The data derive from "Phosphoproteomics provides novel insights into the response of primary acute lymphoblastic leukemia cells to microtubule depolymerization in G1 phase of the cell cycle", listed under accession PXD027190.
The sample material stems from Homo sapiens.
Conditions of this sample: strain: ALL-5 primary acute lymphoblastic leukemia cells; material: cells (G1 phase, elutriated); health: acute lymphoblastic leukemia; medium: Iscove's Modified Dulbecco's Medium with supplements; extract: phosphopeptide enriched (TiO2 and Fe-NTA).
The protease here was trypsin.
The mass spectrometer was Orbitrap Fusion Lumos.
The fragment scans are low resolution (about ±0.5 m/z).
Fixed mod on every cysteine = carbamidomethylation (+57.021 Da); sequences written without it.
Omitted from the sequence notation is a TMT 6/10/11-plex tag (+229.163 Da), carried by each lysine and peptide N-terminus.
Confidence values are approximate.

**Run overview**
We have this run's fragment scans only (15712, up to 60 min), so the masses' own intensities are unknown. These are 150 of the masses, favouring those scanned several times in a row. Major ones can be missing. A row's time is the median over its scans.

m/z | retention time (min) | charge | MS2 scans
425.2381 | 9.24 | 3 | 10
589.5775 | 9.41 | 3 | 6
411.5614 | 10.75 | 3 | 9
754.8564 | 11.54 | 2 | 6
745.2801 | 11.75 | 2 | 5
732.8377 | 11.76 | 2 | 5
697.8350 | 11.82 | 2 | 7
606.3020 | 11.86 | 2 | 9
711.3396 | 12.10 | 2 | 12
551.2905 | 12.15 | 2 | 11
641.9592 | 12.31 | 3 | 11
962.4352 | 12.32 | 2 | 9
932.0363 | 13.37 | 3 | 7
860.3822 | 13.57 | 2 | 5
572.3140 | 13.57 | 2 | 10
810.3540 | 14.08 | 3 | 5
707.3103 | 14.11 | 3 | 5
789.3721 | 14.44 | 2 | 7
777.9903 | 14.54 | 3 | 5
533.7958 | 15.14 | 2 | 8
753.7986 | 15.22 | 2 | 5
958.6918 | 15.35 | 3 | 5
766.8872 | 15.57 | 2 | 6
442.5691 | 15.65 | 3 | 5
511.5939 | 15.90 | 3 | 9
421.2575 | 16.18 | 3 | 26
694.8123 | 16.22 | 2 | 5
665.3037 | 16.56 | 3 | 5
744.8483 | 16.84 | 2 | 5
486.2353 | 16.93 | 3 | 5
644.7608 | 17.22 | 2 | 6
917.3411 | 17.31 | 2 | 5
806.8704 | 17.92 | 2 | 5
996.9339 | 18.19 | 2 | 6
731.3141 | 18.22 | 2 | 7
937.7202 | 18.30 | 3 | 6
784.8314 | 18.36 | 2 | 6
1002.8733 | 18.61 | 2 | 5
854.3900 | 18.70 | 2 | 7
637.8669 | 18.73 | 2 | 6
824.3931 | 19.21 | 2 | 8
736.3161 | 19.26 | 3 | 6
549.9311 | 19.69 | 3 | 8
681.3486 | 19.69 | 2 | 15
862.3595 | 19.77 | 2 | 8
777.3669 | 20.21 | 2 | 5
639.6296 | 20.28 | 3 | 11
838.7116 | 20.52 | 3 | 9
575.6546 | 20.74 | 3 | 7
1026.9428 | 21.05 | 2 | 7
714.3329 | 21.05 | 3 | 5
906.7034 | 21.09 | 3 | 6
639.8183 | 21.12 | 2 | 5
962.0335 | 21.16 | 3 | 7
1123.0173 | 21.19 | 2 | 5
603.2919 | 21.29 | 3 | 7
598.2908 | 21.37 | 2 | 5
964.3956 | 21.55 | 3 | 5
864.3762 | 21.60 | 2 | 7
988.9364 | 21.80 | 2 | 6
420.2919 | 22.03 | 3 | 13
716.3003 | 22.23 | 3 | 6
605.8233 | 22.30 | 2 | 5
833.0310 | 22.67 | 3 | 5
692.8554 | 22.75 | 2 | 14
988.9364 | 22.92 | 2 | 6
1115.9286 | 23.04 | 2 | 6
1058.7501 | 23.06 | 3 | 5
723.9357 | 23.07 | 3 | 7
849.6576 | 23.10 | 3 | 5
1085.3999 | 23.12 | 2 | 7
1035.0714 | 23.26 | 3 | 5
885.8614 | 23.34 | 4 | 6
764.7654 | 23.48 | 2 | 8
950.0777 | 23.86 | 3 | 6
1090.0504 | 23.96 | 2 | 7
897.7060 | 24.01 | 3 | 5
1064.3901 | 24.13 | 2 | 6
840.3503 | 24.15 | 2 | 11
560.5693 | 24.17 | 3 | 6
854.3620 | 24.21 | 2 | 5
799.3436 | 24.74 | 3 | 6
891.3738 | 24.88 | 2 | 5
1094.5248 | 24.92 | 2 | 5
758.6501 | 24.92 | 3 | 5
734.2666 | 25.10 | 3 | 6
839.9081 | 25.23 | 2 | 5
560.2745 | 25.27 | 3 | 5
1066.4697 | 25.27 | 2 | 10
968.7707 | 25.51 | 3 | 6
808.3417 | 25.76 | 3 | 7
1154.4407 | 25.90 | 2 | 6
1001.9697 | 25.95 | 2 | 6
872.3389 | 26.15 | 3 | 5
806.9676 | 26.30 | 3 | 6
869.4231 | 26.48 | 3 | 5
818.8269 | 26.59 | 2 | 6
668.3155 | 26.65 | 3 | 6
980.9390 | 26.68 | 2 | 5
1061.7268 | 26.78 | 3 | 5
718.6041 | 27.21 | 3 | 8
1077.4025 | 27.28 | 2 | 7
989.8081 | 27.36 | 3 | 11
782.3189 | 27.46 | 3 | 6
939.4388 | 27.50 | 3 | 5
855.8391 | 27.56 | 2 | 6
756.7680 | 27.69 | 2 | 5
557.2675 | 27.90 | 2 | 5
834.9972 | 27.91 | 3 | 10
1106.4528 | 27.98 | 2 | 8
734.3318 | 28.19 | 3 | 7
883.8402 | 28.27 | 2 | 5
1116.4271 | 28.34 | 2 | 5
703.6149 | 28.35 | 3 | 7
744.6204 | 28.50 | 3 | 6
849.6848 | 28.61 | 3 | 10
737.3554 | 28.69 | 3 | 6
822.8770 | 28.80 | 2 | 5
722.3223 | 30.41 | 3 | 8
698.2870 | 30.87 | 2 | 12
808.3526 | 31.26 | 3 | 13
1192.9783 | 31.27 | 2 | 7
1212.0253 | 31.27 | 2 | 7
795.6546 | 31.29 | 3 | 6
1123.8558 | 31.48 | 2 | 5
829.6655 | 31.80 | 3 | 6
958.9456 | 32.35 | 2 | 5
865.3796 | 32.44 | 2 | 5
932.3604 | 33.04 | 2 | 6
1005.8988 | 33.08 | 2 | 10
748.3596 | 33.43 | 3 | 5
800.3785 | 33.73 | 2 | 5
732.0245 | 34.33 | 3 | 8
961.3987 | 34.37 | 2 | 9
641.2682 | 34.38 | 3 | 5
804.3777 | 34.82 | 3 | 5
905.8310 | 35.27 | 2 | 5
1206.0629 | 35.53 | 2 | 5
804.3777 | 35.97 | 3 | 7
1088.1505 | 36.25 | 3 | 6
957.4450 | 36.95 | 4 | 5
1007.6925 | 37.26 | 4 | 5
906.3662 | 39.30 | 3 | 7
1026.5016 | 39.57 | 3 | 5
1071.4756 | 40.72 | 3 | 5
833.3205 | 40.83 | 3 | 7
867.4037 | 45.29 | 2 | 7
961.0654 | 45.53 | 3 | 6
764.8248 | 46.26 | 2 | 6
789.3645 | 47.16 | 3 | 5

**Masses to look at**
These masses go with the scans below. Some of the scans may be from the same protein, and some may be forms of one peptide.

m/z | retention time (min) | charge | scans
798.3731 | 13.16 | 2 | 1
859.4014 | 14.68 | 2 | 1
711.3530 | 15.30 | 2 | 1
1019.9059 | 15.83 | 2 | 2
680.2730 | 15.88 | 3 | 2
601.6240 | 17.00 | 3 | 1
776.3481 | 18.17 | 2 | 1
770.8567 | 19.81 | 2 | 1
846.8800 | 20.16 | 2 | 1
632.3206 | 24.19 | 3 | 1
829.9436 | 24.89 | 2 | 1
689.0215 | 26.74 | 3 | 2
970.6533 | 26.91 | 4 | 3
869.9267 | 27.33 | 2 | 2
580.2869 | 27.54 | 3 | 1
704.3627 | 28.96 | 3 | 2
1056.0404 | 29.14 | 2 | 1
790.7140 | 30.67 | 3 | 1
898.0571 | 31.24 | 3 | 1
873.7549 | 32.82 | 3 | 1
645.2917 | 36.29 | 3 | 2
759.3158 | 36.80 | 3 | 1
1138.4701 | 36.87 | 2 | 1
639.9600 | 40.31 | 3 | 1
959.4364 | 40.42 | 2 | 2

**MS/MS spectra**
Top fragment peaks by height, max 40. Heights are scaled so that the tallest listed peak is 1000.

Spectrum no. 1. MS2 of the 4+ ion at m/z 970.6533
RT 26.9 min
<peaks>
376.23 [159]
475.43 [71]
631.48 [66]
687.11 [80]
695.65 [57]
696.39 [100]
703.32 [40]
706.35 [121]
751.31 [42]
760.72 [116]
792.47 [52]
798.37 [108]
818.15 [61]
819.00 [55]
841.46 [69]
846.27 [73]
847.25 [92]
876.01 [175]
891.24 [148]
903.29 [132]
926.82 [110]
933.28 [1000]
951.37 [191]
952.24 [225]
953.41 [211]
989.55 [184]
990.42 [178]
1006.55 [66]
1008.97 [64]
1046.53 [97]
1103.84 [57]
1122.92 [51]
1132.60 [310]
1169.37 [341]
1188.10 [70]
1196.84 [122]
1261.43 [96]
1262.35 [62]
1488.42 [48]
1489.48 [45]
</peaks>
Proposed peptide: S[Phospho]AAEM[Oxidation]YGSSFDLDYNLQRDYYGGMYS[Phospho]FPAR (long shot, 30%) or SAAEM[Oxidation]YGS[Phospho]SFDLDYNLQRDYYGGMYS[Phospho]FPAR (long shot, 20%) or SAAEM[Oxidation]YGSS[Phospho]FDLDYNLQRDYYGGMYS[Phospho]FPAR (long shot, 10%) or SAAEM[Oxidation]Y[Phospho]GSSFDLDYNLQRDYYGGMYS[Phospho]FPAR (long shot, 5%) or other (long shot, 35%)
Too few site-determining ions to place the modification firmly.
Peak identities (best match): 951.37 (y7) | 696.39 (y11++) | 952.24 (y15++) | 891.24 (y21+++) | 933.28 (y7-H2O) | 1488.42 (y12-H2O) | 847.25 (y14-H3PO4++) | 903.29 (y15-H3PO4++) | 1132.60 (y28-H2O+++ or y28-NH3+++)

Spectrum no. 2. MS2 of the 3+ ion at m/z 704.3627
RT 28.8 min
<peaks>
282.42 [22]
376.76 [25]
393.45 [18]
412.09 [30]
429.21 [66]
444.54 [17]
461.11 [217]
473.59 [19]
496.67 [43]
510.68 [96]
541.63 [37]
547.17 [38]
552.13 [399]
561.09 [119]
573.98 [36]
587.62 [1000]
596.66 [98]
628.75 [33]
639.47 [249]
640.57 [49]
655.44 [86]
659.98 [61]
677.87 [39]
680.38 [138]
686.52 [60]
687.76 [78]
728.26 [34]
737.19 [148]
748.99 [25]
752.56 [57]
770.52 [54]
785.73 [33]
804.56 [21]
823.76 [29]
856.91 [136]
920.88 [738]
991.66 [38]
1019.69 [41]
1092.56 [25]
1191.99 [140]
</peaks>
Proposed peptide: VVQNDAYTAPALPSS[Phospho]IR (toss-up, 55%) or VVQNDAYTAPALPS[Phospho]SIR (toss-up, 45%)
Too few site-determining ions to place the modification firmly.
Peak identities (best match): 639.47 (y5) | 752.56 (y6) | 376.76 (y6++) | 461.11 (y8++) | 991.66 (y9) | 496.67 (y9++) | 547.17 (y10++) | 628.75 (y11++) | 1019.69 (b7) | 510.68 (b7++) | 561.09 (b8++) | 596.66 (b9++) | 680.38 (b11++) | 737.19 (b12++) | 444.54 (y4-H3PO4) | 412.09 (y8-H3PO4++) | 552.13 (b8-H2O++) | 587.62 (b9-H2O++) | 728.26 (b12-H2O++) | 640.57 (y5 13C)

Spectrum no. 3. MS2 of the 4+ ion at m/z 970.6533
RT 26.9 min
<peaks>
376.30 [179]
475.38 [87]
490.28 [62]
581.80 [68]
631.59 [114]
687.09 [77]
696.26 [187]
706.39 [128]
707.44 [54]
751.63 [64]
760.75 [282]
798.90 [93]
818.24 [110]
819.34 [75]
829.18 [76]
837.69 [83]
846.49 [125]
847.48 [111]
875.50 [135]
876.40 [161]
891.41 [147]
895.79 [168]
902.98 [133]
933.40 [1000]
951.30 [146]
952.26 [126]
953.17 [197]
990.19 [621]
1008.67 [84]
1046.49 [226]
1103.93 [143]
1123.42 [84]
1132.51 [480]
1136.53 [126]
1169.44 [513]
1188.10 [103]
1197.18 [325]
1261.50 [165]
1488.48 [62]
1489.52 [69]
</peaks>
Proposed peptide: S[Phospho]AAEM[Oxidation]YGSSFDLDYNLQRDYYGGMYS[Phospho]FPAR (long shot, 20%) or SAAEM[Oxidation]YGS[Phospho]SFDLDYNLQRDYYGGMYS[Phospho]FPAR (long shot, 10%) or SAAEM[Oxidation]YGSS[Phospho]FDLDYNLQRDYYGGMYS[Phospho]FPAR (long shot, 10%) or other (toss-up, 60%)
Too few site-determining ions to place the modification firmly.
Peak identities (best match): 490.28 (y4) | 951.30 (y7) | 696.26 (y11++) | 895.79 (y14++) | 891.41 (y21+++) | 933.40 (y7-H2O) | 1488.48 (y12-H2O) | 1489.52 (y12-NH3) | 1132.51 (y28-H2O+++ or y28-NH3+++)

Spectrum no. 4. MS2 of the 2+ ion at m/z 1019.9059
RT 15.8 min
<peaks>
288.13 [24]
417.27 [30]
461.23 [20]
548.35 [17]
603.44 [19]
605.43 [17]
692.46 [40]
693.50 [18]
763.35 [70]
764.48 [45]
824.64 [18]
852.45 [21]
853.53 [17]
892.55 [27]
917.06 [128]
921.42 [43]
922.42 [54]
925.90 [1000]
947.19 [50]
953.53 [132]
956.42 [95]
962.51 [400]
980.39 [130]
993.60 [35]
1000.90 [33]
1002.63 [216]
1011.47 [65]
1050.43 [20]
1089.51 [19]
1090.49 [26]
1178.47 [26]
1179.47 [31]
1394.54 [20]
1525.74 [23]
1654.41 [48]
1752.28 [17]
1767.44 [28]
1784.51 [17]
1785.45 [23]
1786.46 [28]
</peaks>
Proposed peptide: GSSSGSCS[Phospho]QECGEELR (near certain, 98%)
Peak identities: 288.13 (y2) | 417.27 (y3) | 603.44 (y5) | 763.35 (y6) | 892.55 (y7) | 461.23 (b3) | 548.35 (b4) | 605.43 (b5) | 692.46 (b6) | 852.45 (b7) | 1002.63 (y8-H2O) | 1089.51 (y9-H3PO4) | 921.42 (b8-H3PO4) | 1178.47 (b10-H3PO4) | 693.50 (b6 13C) | 764.48 (y6 13C)

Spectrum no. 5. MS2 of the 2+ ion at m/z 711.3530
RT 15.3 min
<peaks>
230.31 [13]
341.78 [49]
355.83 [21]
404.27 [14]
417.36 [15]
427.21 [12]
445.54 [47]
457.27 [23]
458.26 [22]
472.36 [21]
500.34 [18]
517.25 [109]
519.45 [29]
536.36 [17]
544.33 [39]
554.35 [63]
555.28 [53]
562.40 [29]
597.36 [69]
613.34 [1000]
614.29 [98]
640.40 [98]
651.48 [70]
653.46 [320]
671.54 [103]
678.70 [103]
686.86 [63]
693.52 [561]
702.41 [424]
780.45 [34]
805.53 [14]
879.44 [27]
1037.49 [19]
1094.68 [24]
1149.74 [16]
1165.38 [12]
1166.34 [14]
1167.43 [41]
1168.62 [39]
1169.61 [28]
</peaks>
Proposed peptide: GGTVS[Phospho]PPPGTSR (near certain, 99%)
Peak identities: 517.25 (y5) | 544.33 (b4) | 597.36 (y6-NH3) | 879.44 (y9-H3PO4) | 1037.49 (y11-H3PO4) | 519.45 (y11-H3PO4++) | 427.21 (b3-H2O) | 613.34 (b5-H3PO4) | 1149.74 (b11-H3PO4) | 702.41 (precursor-H2O++)

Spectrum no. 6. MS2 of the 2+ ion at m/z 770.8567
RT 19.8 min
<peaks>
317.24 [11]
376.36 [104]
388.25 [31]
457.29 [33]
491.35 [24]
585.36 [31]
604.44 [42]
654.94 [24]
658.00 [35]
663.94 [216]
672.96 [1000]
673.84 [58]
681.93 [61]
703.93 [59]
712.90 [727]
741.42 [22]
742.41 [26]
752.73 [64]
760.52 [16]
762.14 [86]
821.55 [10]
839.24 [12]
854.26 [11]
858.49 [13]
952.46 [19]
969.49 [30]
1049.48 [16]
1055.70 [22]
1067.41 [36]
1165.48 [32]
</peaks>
Proposed peptide: SAS[Phospho]QS[Phospho]SLDK (toss-up, 50%) or SAS[Phospho]QSS[Phospho]LDK (toss-up, 45%)
Too few site-determining ions to place the modification firmly.
Peak identities (best match): 376.36 (y1) | 491.35 (y2) | 604.44 (y3) | 858.49 (y5) | 317.24 (b1) | 388.25 (b2) | 1165.48 (b8) | 760.52 (y5-H3PO4) | 969.49 (y6-NH3) | 1055.70 (y7-H3PO4) | 457.29 (b3-H3PO4) | 585.36 (b4-H3PO4) | 952.46 (b7-H3PO4) | 1067.41 (b8-H3PO4) | 762.14 (precursor-H2O++)

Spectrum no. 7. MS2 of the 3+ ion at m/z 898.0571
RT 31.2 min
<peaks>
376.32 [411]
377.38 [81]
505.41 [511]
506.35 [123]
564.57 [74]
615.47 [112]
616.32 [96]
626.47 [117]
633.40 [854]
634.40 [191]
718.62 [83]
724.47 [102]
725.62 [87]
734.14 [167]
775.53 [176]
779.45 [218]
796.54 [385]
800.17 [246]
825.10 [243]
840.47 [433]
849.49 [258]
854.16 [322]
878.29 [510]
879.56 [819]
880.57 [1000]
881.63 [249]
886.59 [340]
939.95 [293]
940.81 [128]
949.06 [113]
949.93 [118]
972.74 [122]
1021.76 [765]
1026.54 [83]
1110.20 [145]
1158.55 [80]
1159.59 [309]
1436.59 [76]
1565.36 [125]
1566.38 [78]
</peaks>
Proposed peptide: LTS[Phospho]IGS[Phospho]DEDEETETYQEK (toss-up, 60%) or LT[Phospho]SIGS[Phospho]DEDEETETYQEK (long shot, 25%) or other (long shot, 15%)
Too few site-determining ions to place the modification firmly.
Peak identities (best match): 376.32 (y1) | 505.41 (y2) | 633.40 (y3) | 796.54 (y4) | 1026.54 (y6) | 564.57 (y7++) | 724.47 (b4) | 1436.59 (b10) | 718.62 (b10++) | 949.06 (b14++) | 615.47 (y3-H2O) | 779.45 (y4-NH3) | 879.56 (y5-H2O) | 626.47 (b4-H3PO4) | 825.10 (b12-H2O++) | 849.49 (b13-H3PO4++) | 939.95 (b14-H2O++) | 1021.76 (b15-H2O++) | 1110.20 (b17-H3PO4++) | 377.38 (y1 13C) | 506.35 (y2 13C) | 634.40 (y3 13C)

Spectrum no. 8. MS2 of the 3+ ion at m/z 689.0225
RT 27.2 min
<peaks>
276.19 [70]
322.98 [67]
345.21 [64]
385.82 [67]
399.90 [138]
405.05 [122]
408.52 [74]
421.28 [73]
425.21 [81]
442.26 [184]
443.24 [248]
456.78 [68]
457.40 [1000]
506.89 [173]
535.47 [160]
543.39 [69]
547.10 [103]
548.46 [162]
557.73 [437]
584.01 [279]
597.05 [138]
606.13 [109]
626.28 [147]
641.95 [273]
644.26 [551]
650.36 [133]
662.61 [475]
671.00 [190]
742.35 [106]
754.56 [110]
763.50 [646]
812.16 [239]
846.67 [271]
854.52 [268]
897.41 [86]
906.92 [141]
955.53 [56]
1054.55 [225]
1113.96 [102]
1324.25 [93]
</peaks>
Proposed peptide: IGRIEDVTPIPSDS[Phospho]TR (very likely, 90%) or IGRIEDVTPIPSDST[Phospho]R (long shot, 5%)
Too few site-determining ions to place the modification firmly.
Peak identities (best match): 399.90 (b2) | 457.40 (b6++) | 506.89 (b7++) | 606.13 (b9++) | 662.61 (b10++) | 754.56 (b12++) | 812.16 (b13++) | 547.10 (y5-H3PO4) | 644.26 (y6-H3PO4) | 846.67 (b14-H3PO4++) | 548.46 (b8-H2O++ or b8-NH3++) | 557.73 (y4 or b8++) | 597.05 (b9-NH3++ or b9-H2O++)

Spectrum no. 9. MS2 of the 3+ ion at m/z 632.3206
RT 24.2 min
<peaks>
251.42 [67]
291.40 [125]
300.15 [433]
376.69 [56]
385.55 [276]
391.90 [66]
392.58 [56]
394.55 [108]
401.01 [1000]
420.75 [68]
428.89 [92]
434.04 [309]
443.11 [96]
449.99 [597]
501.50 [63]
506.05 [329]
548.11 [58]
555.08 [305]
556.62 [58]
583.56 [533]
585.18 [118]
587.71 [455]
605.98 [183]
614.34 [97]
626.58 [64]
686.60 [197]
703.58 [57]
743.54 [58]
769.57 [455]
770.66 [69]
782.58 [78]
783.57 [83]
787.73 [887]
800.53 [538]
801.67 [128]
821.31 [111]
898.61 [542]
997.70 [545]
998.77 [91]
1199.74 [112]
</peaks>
Proposed peptide: IEDVTPIPSDS[Phospho]TRR (likely, 65%) or IEDVTPIPSDST[Phospho]RR (long shot, 25%) or IEDVTPIPS[Phospho]DSTRR (long shot, 5%)
Too few site-determining ions to place the modification firmly.
Peak identities (best match): 898.61 (y7) | 449.99 (y7++) | 555.08 (y9++) | 587.71 (b3) | 686.60 (b4) | 787.73 (b5) | 394.55 (b5++) | 997.70 (b7) | 548.11 (b8++) | 501.50 (y4-H3PO4) | 251.42 (y4-H3PO4++) | 703.58 (y6-H3PO4) | 401.01 (y7-H3PO4++) | 556.62 (y10-H3PO4++) | 769.57 (b5-H2O) | 506.05 (y9-H3PO4++ or y8++) | 626.58 (precursor-H2O+++) | 770.66 (b5-H2O 13C) | 998.77 (b7 13C)

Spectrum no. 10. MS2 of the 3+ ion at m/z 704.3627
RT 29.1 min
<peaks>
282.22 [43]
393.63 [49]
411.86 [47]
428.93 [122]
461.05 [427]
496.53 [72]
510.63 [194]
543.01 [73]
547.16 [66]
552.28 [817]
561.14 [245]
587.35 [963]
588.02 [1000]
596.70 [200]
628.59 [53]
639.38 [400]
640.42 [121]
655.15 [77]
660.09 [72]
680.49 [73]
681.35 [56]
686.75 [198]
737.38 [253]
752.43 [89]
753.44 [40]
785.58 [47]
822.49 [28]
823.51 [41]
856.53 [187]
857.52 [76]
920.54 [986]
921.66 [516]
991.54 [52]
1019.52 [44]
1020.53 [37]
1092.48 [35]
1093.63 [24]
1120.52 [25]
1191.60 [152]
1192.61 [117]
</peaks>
Proposed peptide: VVQNDAYTAPALPSS[Phospho]IR (toss-up, 50%) or VVQNDAYTAPALPS[Phospho]SIR (toss-up, 50%)
Too few site-determining ions to place the modification firmly.
Peak identities (best match): 639.38 (y5) | 752.43 (y6) | 823.51 (y7) | 920.54 (y8) | 461.05 (y8++) | 991.54 (y9) | 496.53 (y9++) | 1092.48 (y10) | 628.59 (y11++) | 856.53 (b6) | 428.93 (b6++) | 1019.52 (b7) | 510.63 (b7++) | 1120.52 (b8) | 561.14 (b8++) | 1191.60 (b9) | 596.70 (b9++) | 680.49 (b11++) | 737.38 (b12++) | 822.49 (y8-H3PO4) | 411.86 (y8-H3PO4++) | 587.35 (b9-H2O++) | 640.42 (y5 13C) | 753.44 (y6 13C) | 857.52 (b6 13C) | 921.66 (y8 13C) | 1093.63 (y10 13C) | 1192.61 (b9 13C)

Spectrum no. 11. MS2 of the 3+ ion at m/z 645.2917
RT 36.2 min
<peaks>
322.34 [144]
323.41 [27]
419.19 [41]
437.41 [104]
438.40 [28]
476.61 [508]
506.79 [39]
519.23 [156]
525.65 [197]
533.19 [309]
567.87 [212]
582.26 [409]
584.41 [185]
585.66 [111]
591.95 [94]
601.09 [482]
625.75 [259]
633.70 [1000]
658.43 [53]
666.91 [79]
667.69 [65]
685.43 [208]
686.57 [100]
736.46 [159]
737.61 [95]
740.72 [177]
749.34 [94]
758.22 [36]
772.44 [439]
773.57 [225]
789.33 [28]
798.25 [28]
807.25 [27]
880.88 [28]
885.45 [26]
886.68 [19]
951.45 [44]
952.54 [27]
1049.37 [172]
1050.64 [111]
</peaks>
Proposed peptide: YLGGS[Phospho]M[Oxidation]DLSTFDFR (near certain, 98%)
Peak identities: 322.34 (y2) | 437.41 (y3) | 584.41 (y4) | 685.43 (y5) | 772.44 (y6) | 885.45 (y7) | 525.65 (b7++) | 625.75 (b9++) | 749.34 (b11++) | 951.45 (b7-H3PO4) | 476.61 (b7-H3PO4++) | 533.19 (b8-H3PO4++) | 666.91 (b10-H2O++) | 740.72 (b11-H2O++) | 758.22 (b12-H3PO4++) | 438.40 (y3 13C) | 773.57 (y6 13C) | 952.54 (b7-H3PO4 13C)

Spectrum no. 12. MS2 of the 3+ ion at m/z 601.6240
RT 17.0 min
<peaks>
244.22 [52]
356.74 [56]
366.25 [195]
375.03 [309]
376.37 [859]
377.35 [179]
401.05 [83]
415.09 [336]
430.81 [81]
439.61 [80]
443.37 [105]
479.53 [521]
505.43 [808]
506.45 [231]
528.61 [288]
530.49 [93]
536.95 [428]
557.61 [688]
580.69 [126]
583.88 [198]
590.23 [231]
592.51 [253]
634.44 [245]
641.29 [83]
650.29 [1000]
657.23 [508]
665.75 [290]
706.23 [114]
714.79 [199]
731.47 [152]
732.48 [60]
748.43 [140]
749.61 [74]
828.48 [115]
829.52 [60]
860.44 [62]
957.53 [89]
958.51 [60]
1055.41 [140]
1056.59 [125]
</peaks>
Proposed peptide: NVSTGS[Phospho]AENEEK (toss-up, 50%) or NVST[Phospho]GSAENEEK (long shot, 25%) or NVS[Phospho]TGSAENEEK (long shot, 25%)
Too few site-determining ions to place the modification firmly.
Peak identities (best match): 376.37 (y1) | 505.43 (y2) | 634.44 (y3) | 748.43 (y4) | 375.03 (y4++) | 443.37 (b2) | 530.49 (b3) | 1055.41 (b8) | 528.61 (b8++) | 714.79 (b11++) | 244.22 (y2-H2O++) | 731.47 (y4-NH3) | 860.44 (y5-NH3) | 828.48 (b7-H3PO4) | 415.09 (b7-H3PO4++) | 957.53 (b8-H3PO4) | 479.53 (b8-H3PO4++) | 377.35 (y1 13C) | 506.45 (y2 13C) | 732.48 (y4-NH3 13C) | 749.61 (y4 13C) | 829.52 (b7-H3PO4 13C) | 958.51 (b8-H3PO4 13C)

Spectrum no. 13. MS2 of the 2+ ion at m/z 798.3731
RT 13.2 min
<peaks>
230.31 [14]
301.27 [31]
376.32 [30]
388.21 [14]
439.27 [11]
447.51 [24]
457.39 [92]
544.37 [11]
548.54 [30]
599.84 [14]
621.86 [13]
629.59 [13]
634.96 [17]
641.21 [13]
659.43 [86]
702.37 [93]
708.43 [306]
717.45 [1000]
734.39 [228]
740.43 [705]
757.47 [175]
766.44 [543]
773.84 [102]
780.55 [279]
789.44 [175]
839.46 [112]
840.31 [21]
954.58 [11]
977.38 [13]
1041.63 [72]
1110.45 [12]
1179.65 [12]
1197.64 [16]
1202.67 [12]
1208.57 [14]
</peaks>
Proposed peptide: ASS[Phospho]SDM[Oxidation]GSTAK (very likely, 90%) or ASSS[Phospho]DM[Oxidation]GSTAK (long shot, 5%)
Too few site-determining ions to place the modification firmly.
Peak identities (best match): 376.32 (y1) | 447.51 (y2) | 548.54 (y3) | 839.46 (y6) | 1041.63 (y8) | 301.27 (b1) | 757.47 (b5) | 1110.45 (y9-H3PO4) | 1197.64 (y10-H3PO4) | 457.39 (b3-H3PO4) | 544.37 (b4-H3PO4) | 659.43 (b5-H3PO4) | 789.44 (precursor-H2O++) | 840.31 (y6 13C)

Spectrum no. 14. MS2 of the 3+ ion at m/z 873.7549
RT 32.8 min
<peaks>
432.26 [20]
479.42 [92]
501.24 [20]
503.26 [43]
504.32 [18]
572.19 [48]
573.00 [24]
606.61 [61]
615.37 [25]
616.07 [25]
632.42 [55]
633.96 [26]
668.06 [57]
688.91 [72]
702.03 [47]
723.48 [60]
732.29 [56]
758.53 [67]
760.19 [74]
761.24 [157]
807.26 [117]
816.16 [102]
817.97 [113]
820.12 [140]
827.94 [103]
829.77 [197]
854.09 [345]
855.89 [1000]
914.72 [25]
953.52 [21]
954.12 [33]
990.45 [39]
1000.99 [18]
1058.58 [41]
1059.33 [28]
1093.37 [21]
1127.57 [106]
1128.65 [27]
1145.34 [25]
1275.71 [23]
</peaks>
Proposed peptide: RDLLTEGQSFSS[Phospho]LDEEALGSR (toss-up, 60%) or RDLLTEGQSFS[Phospho]SLDEEALGSR (long shot, 35%)
Too few site-determining ions to place the modification firmly.
Peak identities (best match): 432.26 (y4) | 503.26 (y5) | 632.42 (y6) | 761.24 (y7) | 501.24 (b2) | 479.42 (b6++) | 688.91 (b10++) | 732.29 (b11++) | 816.16 (b12++) | 1058.58 (y10-H3PO4) | 723.48 (b11-H2O++) | 807.26 (b12-H2O++ or b12-NH3++) | 504.32 (y5 13C)

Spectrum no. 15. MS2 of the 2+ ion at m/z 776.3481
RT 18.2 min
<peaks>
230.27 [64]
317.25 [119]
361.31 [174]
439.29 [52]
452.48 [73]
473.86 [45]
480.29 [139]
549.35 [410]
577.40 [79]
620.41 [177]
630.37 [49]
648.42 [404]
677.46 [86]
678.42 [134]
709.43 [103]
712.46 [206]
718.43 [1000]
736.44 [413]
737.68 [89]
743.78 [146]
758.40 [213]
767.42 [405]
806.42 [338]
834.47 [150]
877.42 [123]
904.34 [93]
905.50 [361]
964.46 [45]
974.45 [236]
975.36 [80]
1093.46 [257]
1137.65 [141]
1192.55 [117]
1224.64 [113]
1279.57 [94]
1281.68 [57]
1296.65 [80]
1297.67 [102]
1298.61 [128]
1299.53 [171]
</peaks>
Proposed peptide: SYS[Phospho]AGEASEVSR (near certain, 99%)
Peak identities: 361.31 (y3) | 577.40 (y5) | 648.42 (y6) | 834.47 (y8) | 905.50 (y9) | 317.25 (b1) | 480.29 (b2) | 718.43 (b4) | 904.34 (b6) | 630.37 (y6-H2O) | 974.45 (y10-H3PO4) | 1137.65 (y11-H3PO4) | 549.35 (b3-H3PO4) | 620.41 (b4-H3PO4) | 677.46 (b5-H3PO4) | 758.40 (b5-NH3) | 806.42 (b6-H3PO4) | 877.42 (b7-H3PO4) | 964.46 (b8-H3PO4) | 1093.46 (b9-H3PO4) | 1192.55 (b10-H3PO4) | 1279.57 (b11-H3PO4) | 452.48 (a2) | 767.42 (precursor-H2O++) | 975.36 (y10-H3PO4 13C)

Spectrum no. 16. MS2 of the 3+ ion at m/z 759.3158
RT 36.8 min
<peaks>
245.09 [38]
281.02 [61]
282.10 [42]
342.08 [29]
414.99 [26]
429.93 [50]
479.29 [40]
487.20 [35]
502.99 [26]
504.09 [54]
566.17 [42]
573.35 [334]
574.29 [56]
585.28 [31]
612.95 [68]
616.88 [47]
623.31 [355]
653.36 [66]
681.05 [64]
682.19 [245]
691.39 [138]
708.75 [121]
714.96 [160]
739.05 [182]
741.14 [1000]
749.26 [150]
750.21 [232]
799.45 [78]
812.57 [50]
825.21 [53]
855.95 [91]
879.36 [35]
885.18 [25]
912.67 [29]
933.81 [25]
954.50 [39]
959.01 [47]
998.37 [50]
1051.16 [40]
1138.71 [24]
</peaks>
Proposed peptide: FPVPELS[Phospho]DQEGDSSSEED (very likely, 90%)
Peak identities: 479.29 (y4) | 566.17 (y5) | 825.21 (y8) | 954.50 (y9) | 573.35 (b3) | 799.45 (b5) | 912.67 (b6) | 812.57 (b12++) | 855.95 (b13++) | 245.09 (y2-H2O) | 750.21 (y7-H2O) | 612.95 (b9-H3PO4++) | 574.29 (b3 13C)

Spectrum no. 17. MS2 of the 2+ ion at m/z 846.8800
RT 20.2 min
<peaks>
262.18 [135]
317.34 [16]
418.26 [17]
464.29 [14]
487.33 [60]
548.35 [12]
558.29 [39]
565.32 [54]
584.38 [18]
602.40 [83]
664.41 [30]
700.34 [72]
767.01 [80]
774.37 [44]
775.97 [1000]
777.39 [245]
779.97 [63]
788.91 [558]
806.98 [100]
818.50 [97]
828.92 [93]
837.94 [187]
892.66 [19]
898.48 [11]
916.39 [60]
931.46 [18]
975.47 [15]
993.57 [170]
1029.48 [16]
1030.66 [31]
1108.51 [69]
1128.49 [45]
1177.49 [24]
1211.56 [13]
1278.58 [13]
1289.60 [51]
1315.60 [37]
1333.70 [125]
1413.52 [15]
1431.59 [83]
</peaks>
Proposed peptide: STS[Phospho]DTDLVTSDSR (very likely, 95%)
Peak identities: 262.18 (y2) | 464.29 (y4) | 565.32 (y5) | 664.41 (y6) | 777.39 (y7) | 993.57 (y9) | 1108.51 (y10) | 418.26 (b2) | 700.34 (b4) | 916.39 (b6) | 1029.48 (b7) | 1128.49 (b8) | 1431.59 (b11) | 975.47 (y9-H2O) | 1177.49 (y11-H3PO4) | 1278.58 (y12-H3PO4) | 487.33 (b3-H3PO4) | 602.40 (b4-H3PO4) | 818.50 (b6-H3PO4) | 931.46 (b7-H3PO4) | 1030.66 (b8-H3PO4) | 1211.56 (b9-H2O) | 1333.70 (b11-H3PO4) | 837.94 (precursor-H2O++)

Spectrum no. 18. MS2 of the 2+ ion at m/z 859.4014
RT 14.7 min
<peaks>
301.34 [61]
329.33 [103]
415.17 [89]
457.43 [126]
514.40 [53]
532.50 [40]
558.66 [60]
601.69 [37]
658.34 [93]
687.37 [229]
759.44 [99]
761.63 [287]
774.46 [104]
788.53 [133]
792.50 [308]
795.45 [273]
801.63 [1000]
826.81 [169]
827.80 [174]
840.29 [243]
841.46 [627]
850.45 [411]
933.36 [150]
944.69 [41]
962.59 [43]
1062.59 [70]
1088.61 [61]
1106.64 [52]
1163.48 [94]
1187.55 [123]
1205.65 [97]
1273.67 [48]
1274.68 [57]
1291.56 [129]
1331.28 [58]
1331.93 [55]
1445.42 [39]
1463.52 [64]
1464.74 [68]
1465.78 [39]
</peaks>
Proposed peptide: VQTESSTGSVGS[Phospho]NR (near certain, 98%)
Peak identities: 329.33 (b1) | 457.43 (b2) | 687.37 (b4) | 774.46 (b5) | 962.59 (b7) | 1106.64 (b9) | 1205.65 (b10) | 415.17 (y4-H3PO4) | 514.40 (y5-H3PO4) | 658.34 (y7-H3PO4) | 759.44 (y8-H3PO4) | 840.29 (y8-NH3) | 933.36 (y10-H3PO4) | 1062.59 (y11-H3PO4) | 1163.48 (y12-H3PO4) | 1291.56 (y13-H3PO4) | 1088.61 (b9-H2O) | 1187.55 (b10-H2O) | 1331.93 (b12-H3PO4) | 301.34 (a1) | 850.45 (precursor-H2O++)

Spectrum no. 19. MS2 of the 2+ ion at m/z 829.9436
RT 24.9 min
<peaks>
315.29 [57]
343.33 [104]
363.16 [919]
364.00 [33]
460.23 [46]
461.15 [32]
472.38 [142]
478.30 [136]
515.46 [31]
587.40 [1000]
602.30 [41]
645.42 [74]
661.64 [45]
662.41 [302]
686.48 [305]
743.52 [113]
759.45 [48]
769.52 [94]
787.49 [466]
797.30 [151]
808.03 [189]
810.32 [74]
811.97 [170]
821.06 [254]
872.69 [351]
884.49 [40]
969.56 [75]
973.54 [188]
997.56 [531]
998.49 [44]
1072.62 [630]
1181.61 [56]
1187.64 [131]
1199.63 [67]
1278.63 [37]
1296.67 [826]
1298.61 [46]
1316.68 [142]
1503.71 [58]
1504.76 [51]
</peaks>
Proposed peptide: IEDVTPIPSDSTR (near certain, 99%)
Peak identities: 363.16 (y3) | 478.30 (y4) | 662.41 (y6) | 872.69 (y8) | 973.54 (y9) | 1072.62 (y10) | 1187.64 (y11) | 1316.68 (y12) | 343.33 (b1) | 472.38 (b2) | 587.40 (b3) | 686.48 (b4) | 787.49 (b5) | 884.49 (b6) | 997.56 (b7) | 1181.61 (b9) | 1296.67 (b10) | 460.23 (y4-H2O) | 645.42 (y6-NH3) | 1298.61 (y12-H2O) | 769.52 (b5-H2O) | 1278.63 (b10-H2O) | 315.29 (a1) | 759.45 (a5) | 969.56 (a7) | 821.06 (precursor-H2O++) | 364.00 (y3 13C) | 998.49 (b7 13C)

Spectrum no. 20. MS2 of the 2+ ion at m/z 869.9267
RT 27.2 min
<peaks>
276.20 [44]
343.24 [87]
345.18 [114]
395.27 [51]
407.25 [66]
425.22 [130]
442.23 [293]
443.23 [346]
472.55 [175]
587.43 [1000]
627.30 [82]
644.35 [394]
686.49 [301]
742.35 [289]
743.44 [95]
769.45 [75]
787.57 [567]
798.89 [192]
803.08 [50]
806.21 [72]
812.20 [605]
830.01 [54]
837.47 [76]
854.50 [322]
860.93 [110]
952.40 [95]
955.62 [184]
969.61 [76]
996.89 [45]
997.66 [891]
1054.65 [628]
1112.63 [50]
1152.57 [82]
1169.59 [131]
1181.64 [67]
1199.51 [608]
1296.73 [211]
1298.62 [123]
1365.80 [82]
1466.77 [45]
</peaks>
Against scan 19, this peptide measures about 79.97 Da heavier. Recurring here: that scan's b1, b2, b3, b4, b5, b7, b9 and b10. Moved by the same mass: scan 19's y3 to 443.23, y6 to 742.35, y8 to 952.40, y10 to 1152.57.
Proposed peptide: IEDVTPIPSDS[Phospho]TR (very likely, 90%) or IEDVTPIPSDST[Phospho]R (long shot, 10%)
Too few site-determining ions to place the modification firmly.
Peak identities (best match): 276.20 (y2) | 443.23 (y3) | 742.35 (y6) | 952.40 (y8) | 1152.57 (y10) | 343.24 (b1) | 472.55 (b2) | 587.43 (b3) | 686.49 (b4) | 787.57 (b5) | 997.66 (b7) | 1181.64 (b9) | 1296.73 (b10) | 345.18 (y3-H3PO4) | 425.22 (y3-H2O) | 627.30 (y5-H2O) | 644.35 (y6-H3PO4) | 837.47 (y7-H2O) | 854.50 (y8-H3PO4) | 955.62 (y9-H3PO4) | 1054.65 (y10-H3PO4) | 1169.59 (y11-H3PO4) | 1298.62 (y12-H3PO4) | 769.45 (b5-H2O) | 1365.80 (b11-H3PO4) | 1466.77 (b12-H3PO4) | 969.61 (a7) | 860.93 (precursor-H2O++) | 743.44 (y6 13C)

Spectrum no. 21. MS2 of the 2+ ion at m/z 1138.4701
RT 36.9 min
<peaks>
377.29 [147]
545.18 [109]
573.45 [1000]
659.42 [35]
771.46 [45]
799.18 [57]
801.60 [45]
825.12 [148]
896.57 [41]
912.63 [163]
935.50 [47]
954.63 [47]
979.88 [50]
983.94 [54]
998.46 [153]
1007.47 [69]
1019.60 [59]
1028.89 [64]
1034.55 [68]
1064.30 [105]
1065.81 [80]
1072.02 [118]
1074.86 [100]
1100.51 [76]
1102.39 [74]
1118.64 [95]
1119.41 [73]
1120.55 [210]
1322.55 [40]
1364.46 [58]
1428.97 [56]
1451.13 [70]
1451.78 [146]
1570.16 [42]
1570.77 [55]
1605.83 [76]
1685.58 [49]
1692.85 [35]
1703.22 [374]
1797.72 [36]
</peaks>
Same neutral mass as scan 16, at another charge and at about the same time. The peaks in common include scan 16's b3, b6 and y8.
Proposed peptide: FPVPELS[Phospho]DQEGDSSSEED (likely, 80%) or other (long shot, 20%)
Peak identities: 825.12 (y8) | 1364.46 (y12) | 1703.22 (y15) | 377.29 (b1) | 573.45 (b3) | 912.63 (b6) | 1322.55 (b9) | 1451.78 (b10) | 1797.72 (b14) | 1064.30 (y10-H2O) | 1685.58 (y15-H2O) | 1692.85 (b13-H2O) | 545.18 (a3) | 771.46 (a5)

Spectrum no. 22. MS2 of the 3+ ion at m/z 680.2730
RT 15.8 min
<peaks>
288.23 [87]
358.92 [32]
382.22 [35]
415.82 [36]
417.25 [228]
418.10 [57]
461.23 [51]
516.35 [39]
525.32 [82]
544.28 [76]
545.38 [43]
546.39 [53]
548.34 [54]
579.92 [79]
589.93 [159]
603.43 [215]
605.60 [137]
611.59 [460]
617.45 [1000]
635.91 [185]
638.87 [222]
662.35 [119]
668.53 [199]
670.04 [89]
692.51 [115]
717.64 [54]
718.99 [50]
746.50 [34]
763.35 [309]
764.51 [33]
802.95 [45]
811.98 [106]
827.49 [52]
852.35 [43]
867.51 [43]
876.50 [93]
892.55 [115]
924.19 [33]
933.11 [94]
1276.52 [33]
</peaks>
The same neutral mass as scan 4, at another charge and at about the same time. The peaks in common include scan 4's b5, b6, b7, y2, y3, y5, y6 and y7.
Proposed peptide: GSSSGSCS[Phospho]QECGEELR (very likely, 95%)
Peak identities: 288.23 (y2) | 417.25 (y3) | 546.39 (y4) | 603.43 (y5) | 763.35 (y6) | 382.22 (y6++) | 892.55 (y7) | 548.34 (b4) | 605.60 (b5) | 692.51 (b6) | 852.35 (b7) | 1276.52 (b10) | 638.87 (b10++) | 718.99 (b11++) | 811.98 (b13++) | 876.50 (b14++) | 933.11 (b15++) | 525.32 (b9-H3PO4++) | 589.93 (b10-H3PO4++) | 670.04 (b11-H3PO4++) | 802.95 (b13-H2O++) | 827.49 (b14-H3PO4++) | 867.51 (b14-H2O++) | 418.10 (y3 13C) | 764.51 (y6 13C)

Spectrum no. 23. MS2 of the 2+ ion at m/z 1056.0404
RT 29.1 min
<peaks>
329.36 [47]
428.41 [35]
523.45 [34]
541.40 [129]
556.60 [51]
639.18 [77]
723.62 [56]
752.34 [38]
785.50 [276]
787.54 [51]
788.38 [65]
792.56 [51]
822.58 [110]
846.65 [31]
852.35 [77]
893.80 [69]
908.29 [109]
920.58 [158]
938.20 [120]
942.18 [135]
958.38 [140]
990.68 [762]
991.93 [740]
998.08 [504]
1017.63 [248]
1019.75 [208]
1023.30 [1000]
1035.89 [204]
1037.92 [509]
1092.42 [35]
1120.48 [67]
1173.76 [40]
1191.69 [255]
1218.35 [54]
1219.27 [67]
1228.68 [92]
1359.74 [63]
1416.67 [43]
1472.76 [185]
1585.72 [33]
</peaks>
Proposed peptide: VVQNDAYTAPALPSS[Phospho]IR (toss-up, 50%) or VVQNDAYTAPALPS[Phospho]SIR (toss-up, 50%)
Too few site-determining ions to place the modification firmly.
Peak identities (best match): 639.18 (y5) | 752.34 (y6) | 920.58 (y8) | 991.93 (y9) | 329.36 (b1) | 428.41 (b2) | 556.60 (b3) | 785.50 (b5) | 1019.75 (b7) | 1120.48 (b8) | 1191.69 (b9) | 1359.74 (b11) | 1472.76 (b12) | 541.40 (y5-H3PO4) | 822.58 (y8-H3PO4) | 893.80 (y9-H3PO4) | 1228.68 (y12-H3PO4) | 1585.72 (y15-H3PO4) | 1173.76 (b9-H2O)

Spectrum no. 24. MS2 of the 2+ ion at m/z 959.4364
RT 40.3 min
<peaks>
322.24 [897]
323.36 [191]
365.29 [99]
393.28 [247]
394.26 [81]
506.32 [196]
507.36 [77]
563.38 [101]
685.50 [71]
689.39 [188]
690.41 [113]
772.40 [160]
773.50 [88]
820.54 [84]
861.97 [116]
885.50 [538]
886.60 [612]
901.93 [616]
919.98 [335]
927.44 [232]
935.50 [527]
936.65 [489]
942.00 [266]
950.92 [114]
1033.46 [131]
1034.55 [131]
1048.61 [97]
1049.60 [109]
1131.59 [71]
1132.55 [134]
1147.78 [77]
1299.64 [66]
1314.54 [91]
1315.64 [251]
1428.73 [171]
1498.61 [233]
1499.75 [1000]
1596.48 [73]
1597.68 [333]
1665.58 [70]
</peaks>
Relative to scan 11, the neutral mass is about 16.00 Da lighter. Recurring here: scan 11's y2, y5, y6 and y7.
Proposed peptide: YLGGS[Phospho]MDLSTFDFR (near certain, 99%)
Peak identities: 322.24 (y2) | 685.50 (y5) | 772.40 (y6) | 885.50 (y7) | 1131.59 (y9) | 393.28 (b1) | 506.32 (b2) | 563.38 (b3) | 1033.46 (b7) | 1314.54 (y12-H3PO4) | 689.39 (b5-H3PO4) | 820.54 (b6-H3PO4) | 935.50 (b7-H3PO4) | 1048.61 (b8-H3PO4) | 1498.61 (b12-H3PO4) | 365.29 (a1) | 394.26 (b1 13C) | 507.36 (b2 13C) | 773.50 (y6 13C)

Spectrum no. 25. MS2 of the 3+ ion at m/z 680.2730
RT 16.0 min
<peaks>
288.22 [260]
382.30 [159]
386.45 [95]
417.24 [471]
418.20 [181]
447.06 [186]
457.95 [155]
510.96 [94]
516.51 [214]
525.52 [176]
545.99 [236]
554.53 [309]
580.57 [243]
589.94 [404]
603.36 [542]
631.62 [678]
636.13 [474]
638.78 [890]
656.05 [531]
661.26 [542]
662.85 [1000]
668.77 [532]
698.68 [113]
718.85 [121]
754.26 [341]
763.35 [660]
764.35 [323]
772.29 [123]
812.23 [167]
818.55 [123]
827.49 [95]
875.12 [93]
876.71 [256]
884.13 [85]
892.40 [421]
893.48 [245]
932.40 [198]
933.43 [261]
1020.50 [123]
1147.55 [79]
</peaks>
Proposed peptide: GSSS[Phospho]GSCSQECGEELR (long shot, 35%) or GSS[Phospho]SGSCSQECGEELR (long shot, 30%) or GS[Phospho]SSGSCSQECGEELR (long shot, 25%)
Too few site-determining ions to place the modification firmly.
Peak identities (best match): 288.22 (y2) | 417.24 (y3) | 603.36 (y5) | 763.35 (y6) | 382.30 (y6++) | 892.40 (y7) | 1020.50 (y8) | 510.96 (y8++) | 554.53 (y9++) | 772.29 (b6) | 932.40 (b7) | 1147.55 (b9) | 638.78 (b10++) | 718.85 (b11++) | 812.23 (b13++) | 525.52 (b9-H3PO4++) | 589.94 (b10-H3PO4++) | 698.68 (b12-H3PO4++) | 827.49 (b14-H3PO4++) | 884.13 (b15-H3PO4++) | 876.71 (y15++ or b14++) | 418.20 (y3 13C) | 764.35 (y6 13C) | 893.48 (y7 13C)

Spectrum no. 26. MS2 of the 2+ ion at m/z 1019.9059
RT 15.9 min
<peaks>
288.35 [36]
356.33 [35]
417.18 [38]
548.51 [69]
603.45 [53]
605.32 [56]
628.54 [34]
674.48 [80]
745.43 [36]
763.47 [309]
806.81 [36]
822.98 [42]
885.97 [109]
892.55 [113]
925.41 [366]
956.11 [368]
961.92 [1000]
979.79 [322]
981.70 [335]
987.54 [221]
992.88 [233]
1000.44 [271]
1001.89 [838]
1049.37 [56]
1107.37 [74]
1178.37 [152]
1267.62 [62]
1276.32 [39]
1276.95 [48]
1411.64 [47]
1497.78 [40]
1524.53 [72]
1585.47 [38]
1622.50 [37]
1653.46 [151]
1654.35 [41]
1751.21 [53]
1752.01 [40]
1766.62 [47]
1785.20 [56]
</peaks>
Same precursor as scan 4 and at about the same time. A modification may sit on another residue here, which would move the fragments between the two sites. Recurring here: that scan's y2, y5, y6 and y7.
Proposed peptide: GS[Phospho]SSGSCSQECGEELR (toss-up, 60%) or GSSSGS[Phospho]CSQECGEELR (long shot, 25%) or GSSS[Phospho]GSCSQECGEELR (long shot, 10%) or GSS[Phospho]SGSCSQECGEELR (long shot, 5%)
Too few site-determining ions to place the modification firmly.
Peak identities (best match): 288.35 (y2) | 603.45 (y5) | 763.47 (y6) | 892.55 (y7) | 1267.62 (y10) | 1411.64 (y12) | 628.54 (b4) | 745.43 (y6-H2O) | 356.33 (b2-H3PO4) | 674.48 (b6-H3PO4)

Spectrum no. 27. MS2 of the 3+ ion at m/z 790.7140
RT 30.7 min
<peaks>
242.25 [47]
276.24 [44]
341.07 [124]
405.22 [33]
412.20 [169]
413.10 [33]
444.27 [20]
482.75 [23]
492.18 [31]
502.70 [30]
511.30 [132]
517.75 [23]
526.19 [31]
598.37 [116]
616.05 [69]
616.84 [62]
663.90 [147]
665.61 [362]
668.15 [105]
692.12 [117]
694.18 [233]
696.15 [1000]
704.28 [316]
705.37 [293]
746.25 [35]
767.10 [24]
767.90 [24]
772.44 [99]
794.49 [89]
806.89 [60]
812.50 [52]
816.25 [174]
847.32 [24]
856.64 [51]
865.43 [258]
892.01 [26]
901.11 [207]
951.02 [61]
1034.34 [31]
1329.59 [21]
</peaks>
Proposed peptide: unknown

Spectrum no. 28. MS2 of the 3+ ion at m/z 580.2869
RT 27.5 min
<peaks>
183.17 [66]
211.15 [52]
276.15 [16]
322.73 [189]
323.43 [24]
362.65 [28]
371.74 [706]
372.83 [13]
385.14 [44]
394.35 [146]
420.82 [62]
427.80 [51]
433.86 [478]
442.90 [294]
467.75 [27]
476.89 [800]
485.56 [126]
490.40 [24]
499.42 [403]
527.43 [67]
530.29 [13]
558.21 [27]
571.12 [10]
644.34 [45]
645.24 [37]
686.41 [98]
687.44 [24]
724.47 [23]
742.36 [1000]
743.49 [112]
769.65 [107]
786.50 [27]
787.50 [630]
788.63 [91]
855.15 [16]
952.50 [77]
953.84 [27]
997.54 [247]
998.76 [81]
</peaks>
The same neutral mass as scan 20, in a different charge state and at about the same time. Recurring here: that scan's b4, b5, b7, y2, y6 and y8.
Proposed peptide: IEDVTPIPSDS[Phospho]TR (likely, 65%) or IEDVTPIPS[Phospho]DSTR (long shot, 30%) or IEDVTPIPSDST[Phospho]R (long shot, 5%)
Too few site-determining ions to place the modification firmly.
Peak identities (best match): 276.15 (y2) | 558.21 (y4) | 742.36 (y6) | 371.74 (y6++) | 952.50 (y8) | 476.89 (y8++) | 527.43 (y9++) | 686.41 (b4) | 787.50 (b5) | 394.35 (b5++) | 442.90 (b6++) | 997.54 (b7) | 499.42 (b7++) | 644.34 (y6-H3PO4) | 322.73 (y6-H3PO4++) | 362.65 (y6-H2O++) | 427.80 (y8-H3PO4++) | 467.75 (y8-H2O++) | 433.86 (b6-H2O++) | 490.40 (b7-H2O++) | 687.44 (b4 13C) | 743.49 (y6 13C) | 788.63 (b5 13C)

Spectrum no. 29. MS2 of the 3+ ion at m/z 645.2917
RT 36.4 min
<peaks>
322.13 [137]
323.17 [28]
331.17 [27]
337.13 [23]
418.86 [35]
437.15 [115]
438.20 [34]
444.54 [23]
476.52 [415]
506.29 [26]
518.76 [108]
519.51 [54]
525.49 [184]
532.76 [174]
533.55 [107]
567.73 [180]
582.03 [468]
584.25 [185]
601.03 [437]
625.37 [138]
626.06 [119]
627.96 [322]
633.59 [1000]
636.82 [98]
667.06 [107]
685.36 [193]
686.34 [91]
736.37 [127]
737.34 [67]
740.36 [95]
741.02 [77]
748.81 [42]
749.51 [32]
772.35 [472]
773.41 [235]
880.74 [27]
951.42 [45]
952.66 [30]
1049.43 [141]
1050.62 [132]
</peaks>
The same precursor as scan 11 and at about the same time. The peaks in common include scan 11's b7++, b9++, b11++, y2, y3, y4, y5 and y6.
Proposed peptide: YLGGS[Phospho]M[Oxidation]DLSTFDFR (near certain, 99%)
Peak identities: 322.13 (y2) | 437.15 (y3) | 584.25 (y4) | 685.36 (y5) | 772.35 (y6) | 506.29 (b2) | 1049.43 (b7) | 525.49 (b7++) | 582.03 (b8++) | 625.37 (b9++) | 749.51 (b11++) | 951.42 (b7-H3PO4) | 476.52 (b7-H3PO4++) | 532.76 (b8-H3PO4++) | 667.06 (b10-H2O++) | 740.36 (b11-H2O++) | 438.20 (y3 13C) | 773.41 (y6 13C)

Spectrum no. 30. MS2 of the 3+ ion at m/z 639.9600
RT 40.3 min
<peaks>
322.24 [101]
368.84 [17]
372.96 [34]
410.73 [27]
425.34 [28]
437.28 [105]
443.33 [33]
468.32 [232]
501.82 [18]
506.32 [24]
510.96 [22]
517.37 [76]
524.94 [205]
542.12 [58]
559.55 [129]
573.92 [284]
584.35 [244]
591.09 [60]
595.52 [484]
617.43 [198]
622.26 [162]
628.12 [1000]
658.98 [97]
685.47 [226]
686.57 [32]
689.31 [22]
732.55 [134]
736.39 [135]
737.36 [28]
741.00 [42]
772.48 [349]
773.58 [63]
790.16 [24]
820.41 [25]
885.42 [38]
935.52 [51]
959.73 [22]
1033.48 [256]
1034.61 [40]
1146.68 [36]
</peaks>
The same neutral mass as scan 24, at another charge and at about the same time. Recurring here: scan 24's b2, b7, y2, y5, y6 and y7.
Proposed peptide: YLGGS[Phospho]MDLSTFDFR (near certain, 99%)
Peak identities: 322.24 (y2) | 437.28 (y3) | 584.35 (y4) | 685.47 (y5) | 772.48 (y6) | 885.42 (y7) | 443.33 (y7++) | 506.32 (b2) | 1033.48 (b7) | 517.37 (b7++) | 1146.68 (b8) | 573.92 (b8++) | 617.43 (b9++) | 689.31 (b5-H3PO4) | 820.41 (b6-H3PO4) | 935.52 (b7-H3PO4) | 468.32 (b7-H3PO4++) | 524.94 (b8-H3PO4++) | 658.98 (b10-H2O++) | 732.55 (b11-H2O++) | 686.57 (y5 13C) | 773.58 (y6 13C) | 1034.61 (b7 13C)

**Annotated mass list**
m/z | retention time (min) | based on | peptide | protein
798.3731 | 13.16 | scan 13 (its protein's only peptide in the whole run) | ASS[Phospho]SDM[Oxidation]GSTAK (site uncertain) | TOP3A (rests on one peptide)
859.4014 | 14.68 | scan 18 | VQTESSTGSVGS[Phospho]NR | PELO
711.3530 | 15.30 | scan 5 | GGTVS[Phospho]PPPGTSR | MAP3K11
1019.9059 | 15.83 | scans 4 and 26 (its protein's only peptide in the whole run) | GSSSGSCS[Phospho]QECGEELR | TBC1D8 (rests on one peptide)
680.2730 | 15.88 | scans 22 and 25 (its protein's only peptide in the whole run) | GSSSGSCS[Phospho]QECGEELR | TBC1D8 (rests on one peptide)
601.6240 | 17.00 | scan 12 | NVSTGS[Phospho]AENEEK (site uncertain) | SPAG9
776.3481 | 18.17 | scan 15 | SYS[Phospho]AGEASEVSR | HECW1
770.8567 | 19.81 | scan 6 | SAS[Phospho]QS[Phospho]SLDK (site uncertain) | SPAG9
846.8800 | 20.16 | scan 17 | STS[Phospho]DTDLVTSDSR | HECW1
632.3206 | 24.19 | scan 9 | IEDVTPIPSDS[Phospho]TRR (site uncertain) | RPS14
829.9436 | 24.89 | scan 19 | IEDVTPIPSDSTR | RPS14
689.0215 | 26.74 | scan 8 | IGRIEDVTPIPSDS[Phospho]TR (site uncertain) | RPS14
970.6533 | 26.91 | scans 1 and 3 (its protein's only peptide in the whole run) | S[Phospho]AAEM[Oxidation]YGSSFDLDYNLQRDYYGGMYS[Phospho]FPAR (only a guess) | HNRNPCL3, if the peptide is right (rests on one peptide)
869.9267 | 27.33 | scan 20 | IEDVTPIPSDS[Phospho]TR (site uncertain) | RPS14
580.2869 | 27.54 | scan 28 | IEDVTPIPSDS[Phospho]TR (site uncertain) | RPS14
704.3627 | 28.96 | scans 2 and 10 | VVQNDAYTAPALPSS[Phospho]IR (site uncertain) | POLDIP3
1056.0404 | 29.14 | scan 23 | VVQNDAYTAPALPSS[Phospho]IR (site uncertain) | POLDIP3
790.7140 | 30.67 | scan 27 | unknown | -
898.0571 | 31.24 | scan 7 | LTS[Phospho]IGS[Phospho]DEDEETETYQEK (site uncertain) | SLC12A6
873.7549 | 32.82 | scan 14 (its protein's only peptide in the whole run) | RDLLTEGQSFSS[Phospho]LDEEALGSR (site uncertain) | PIP5K1B (rests on one peptide)
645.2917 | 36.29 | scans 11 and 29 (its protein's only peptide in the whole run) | YLGGS[Phospho]M[Oxidation]DLSTFDFR | MBD3 (rests on one peptide)
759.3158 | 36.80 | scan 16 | FPVPELS[Phospho]DQEGDSSSEED | PELO
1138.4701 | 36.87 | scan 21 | FPVPELS[Phospho]DQEGDSSSEED (uncertain) | PELO, if the peptide is right
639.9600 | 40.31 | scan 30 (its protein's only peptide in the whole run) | YLGGS[Phospho]MDLSTFDFR | MBD3 (rests on one peptide)
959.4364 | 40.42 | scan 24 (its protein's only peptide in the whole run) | YLGGS[Phospho]MDLSTFDFR | MBD3 (rests on one peptide)

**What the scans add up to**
- Scans 6 and 12: 2 peptides of C-Jun-amino-terminal kinase-interacting protein 4 (SPAG9, O60271). These scans cover residues 327-338 and 728-736 of its 1321 residues.
- Scans 8, 9, 19, 20 and 28: 3 peptides of Small ribosomal subunit protein uS11 (RPS14, P62263). These scans cover residues 126-142 of its 151 residues.
- Scans 15 and 17: 2 peptides of E3 ubiquitin-protein ligase HECW1 (HECW1, Q76N89). These scans cover residues 66-78 and 1073-1084 of its 1606 residues.
- Scans 16 and 18: 2 peptides of Protein pelota homolog (PELO, Q9BRX2). These scans cover residues 47-60 and 368-385 of its 385 residues. Scan 21 may belong here too.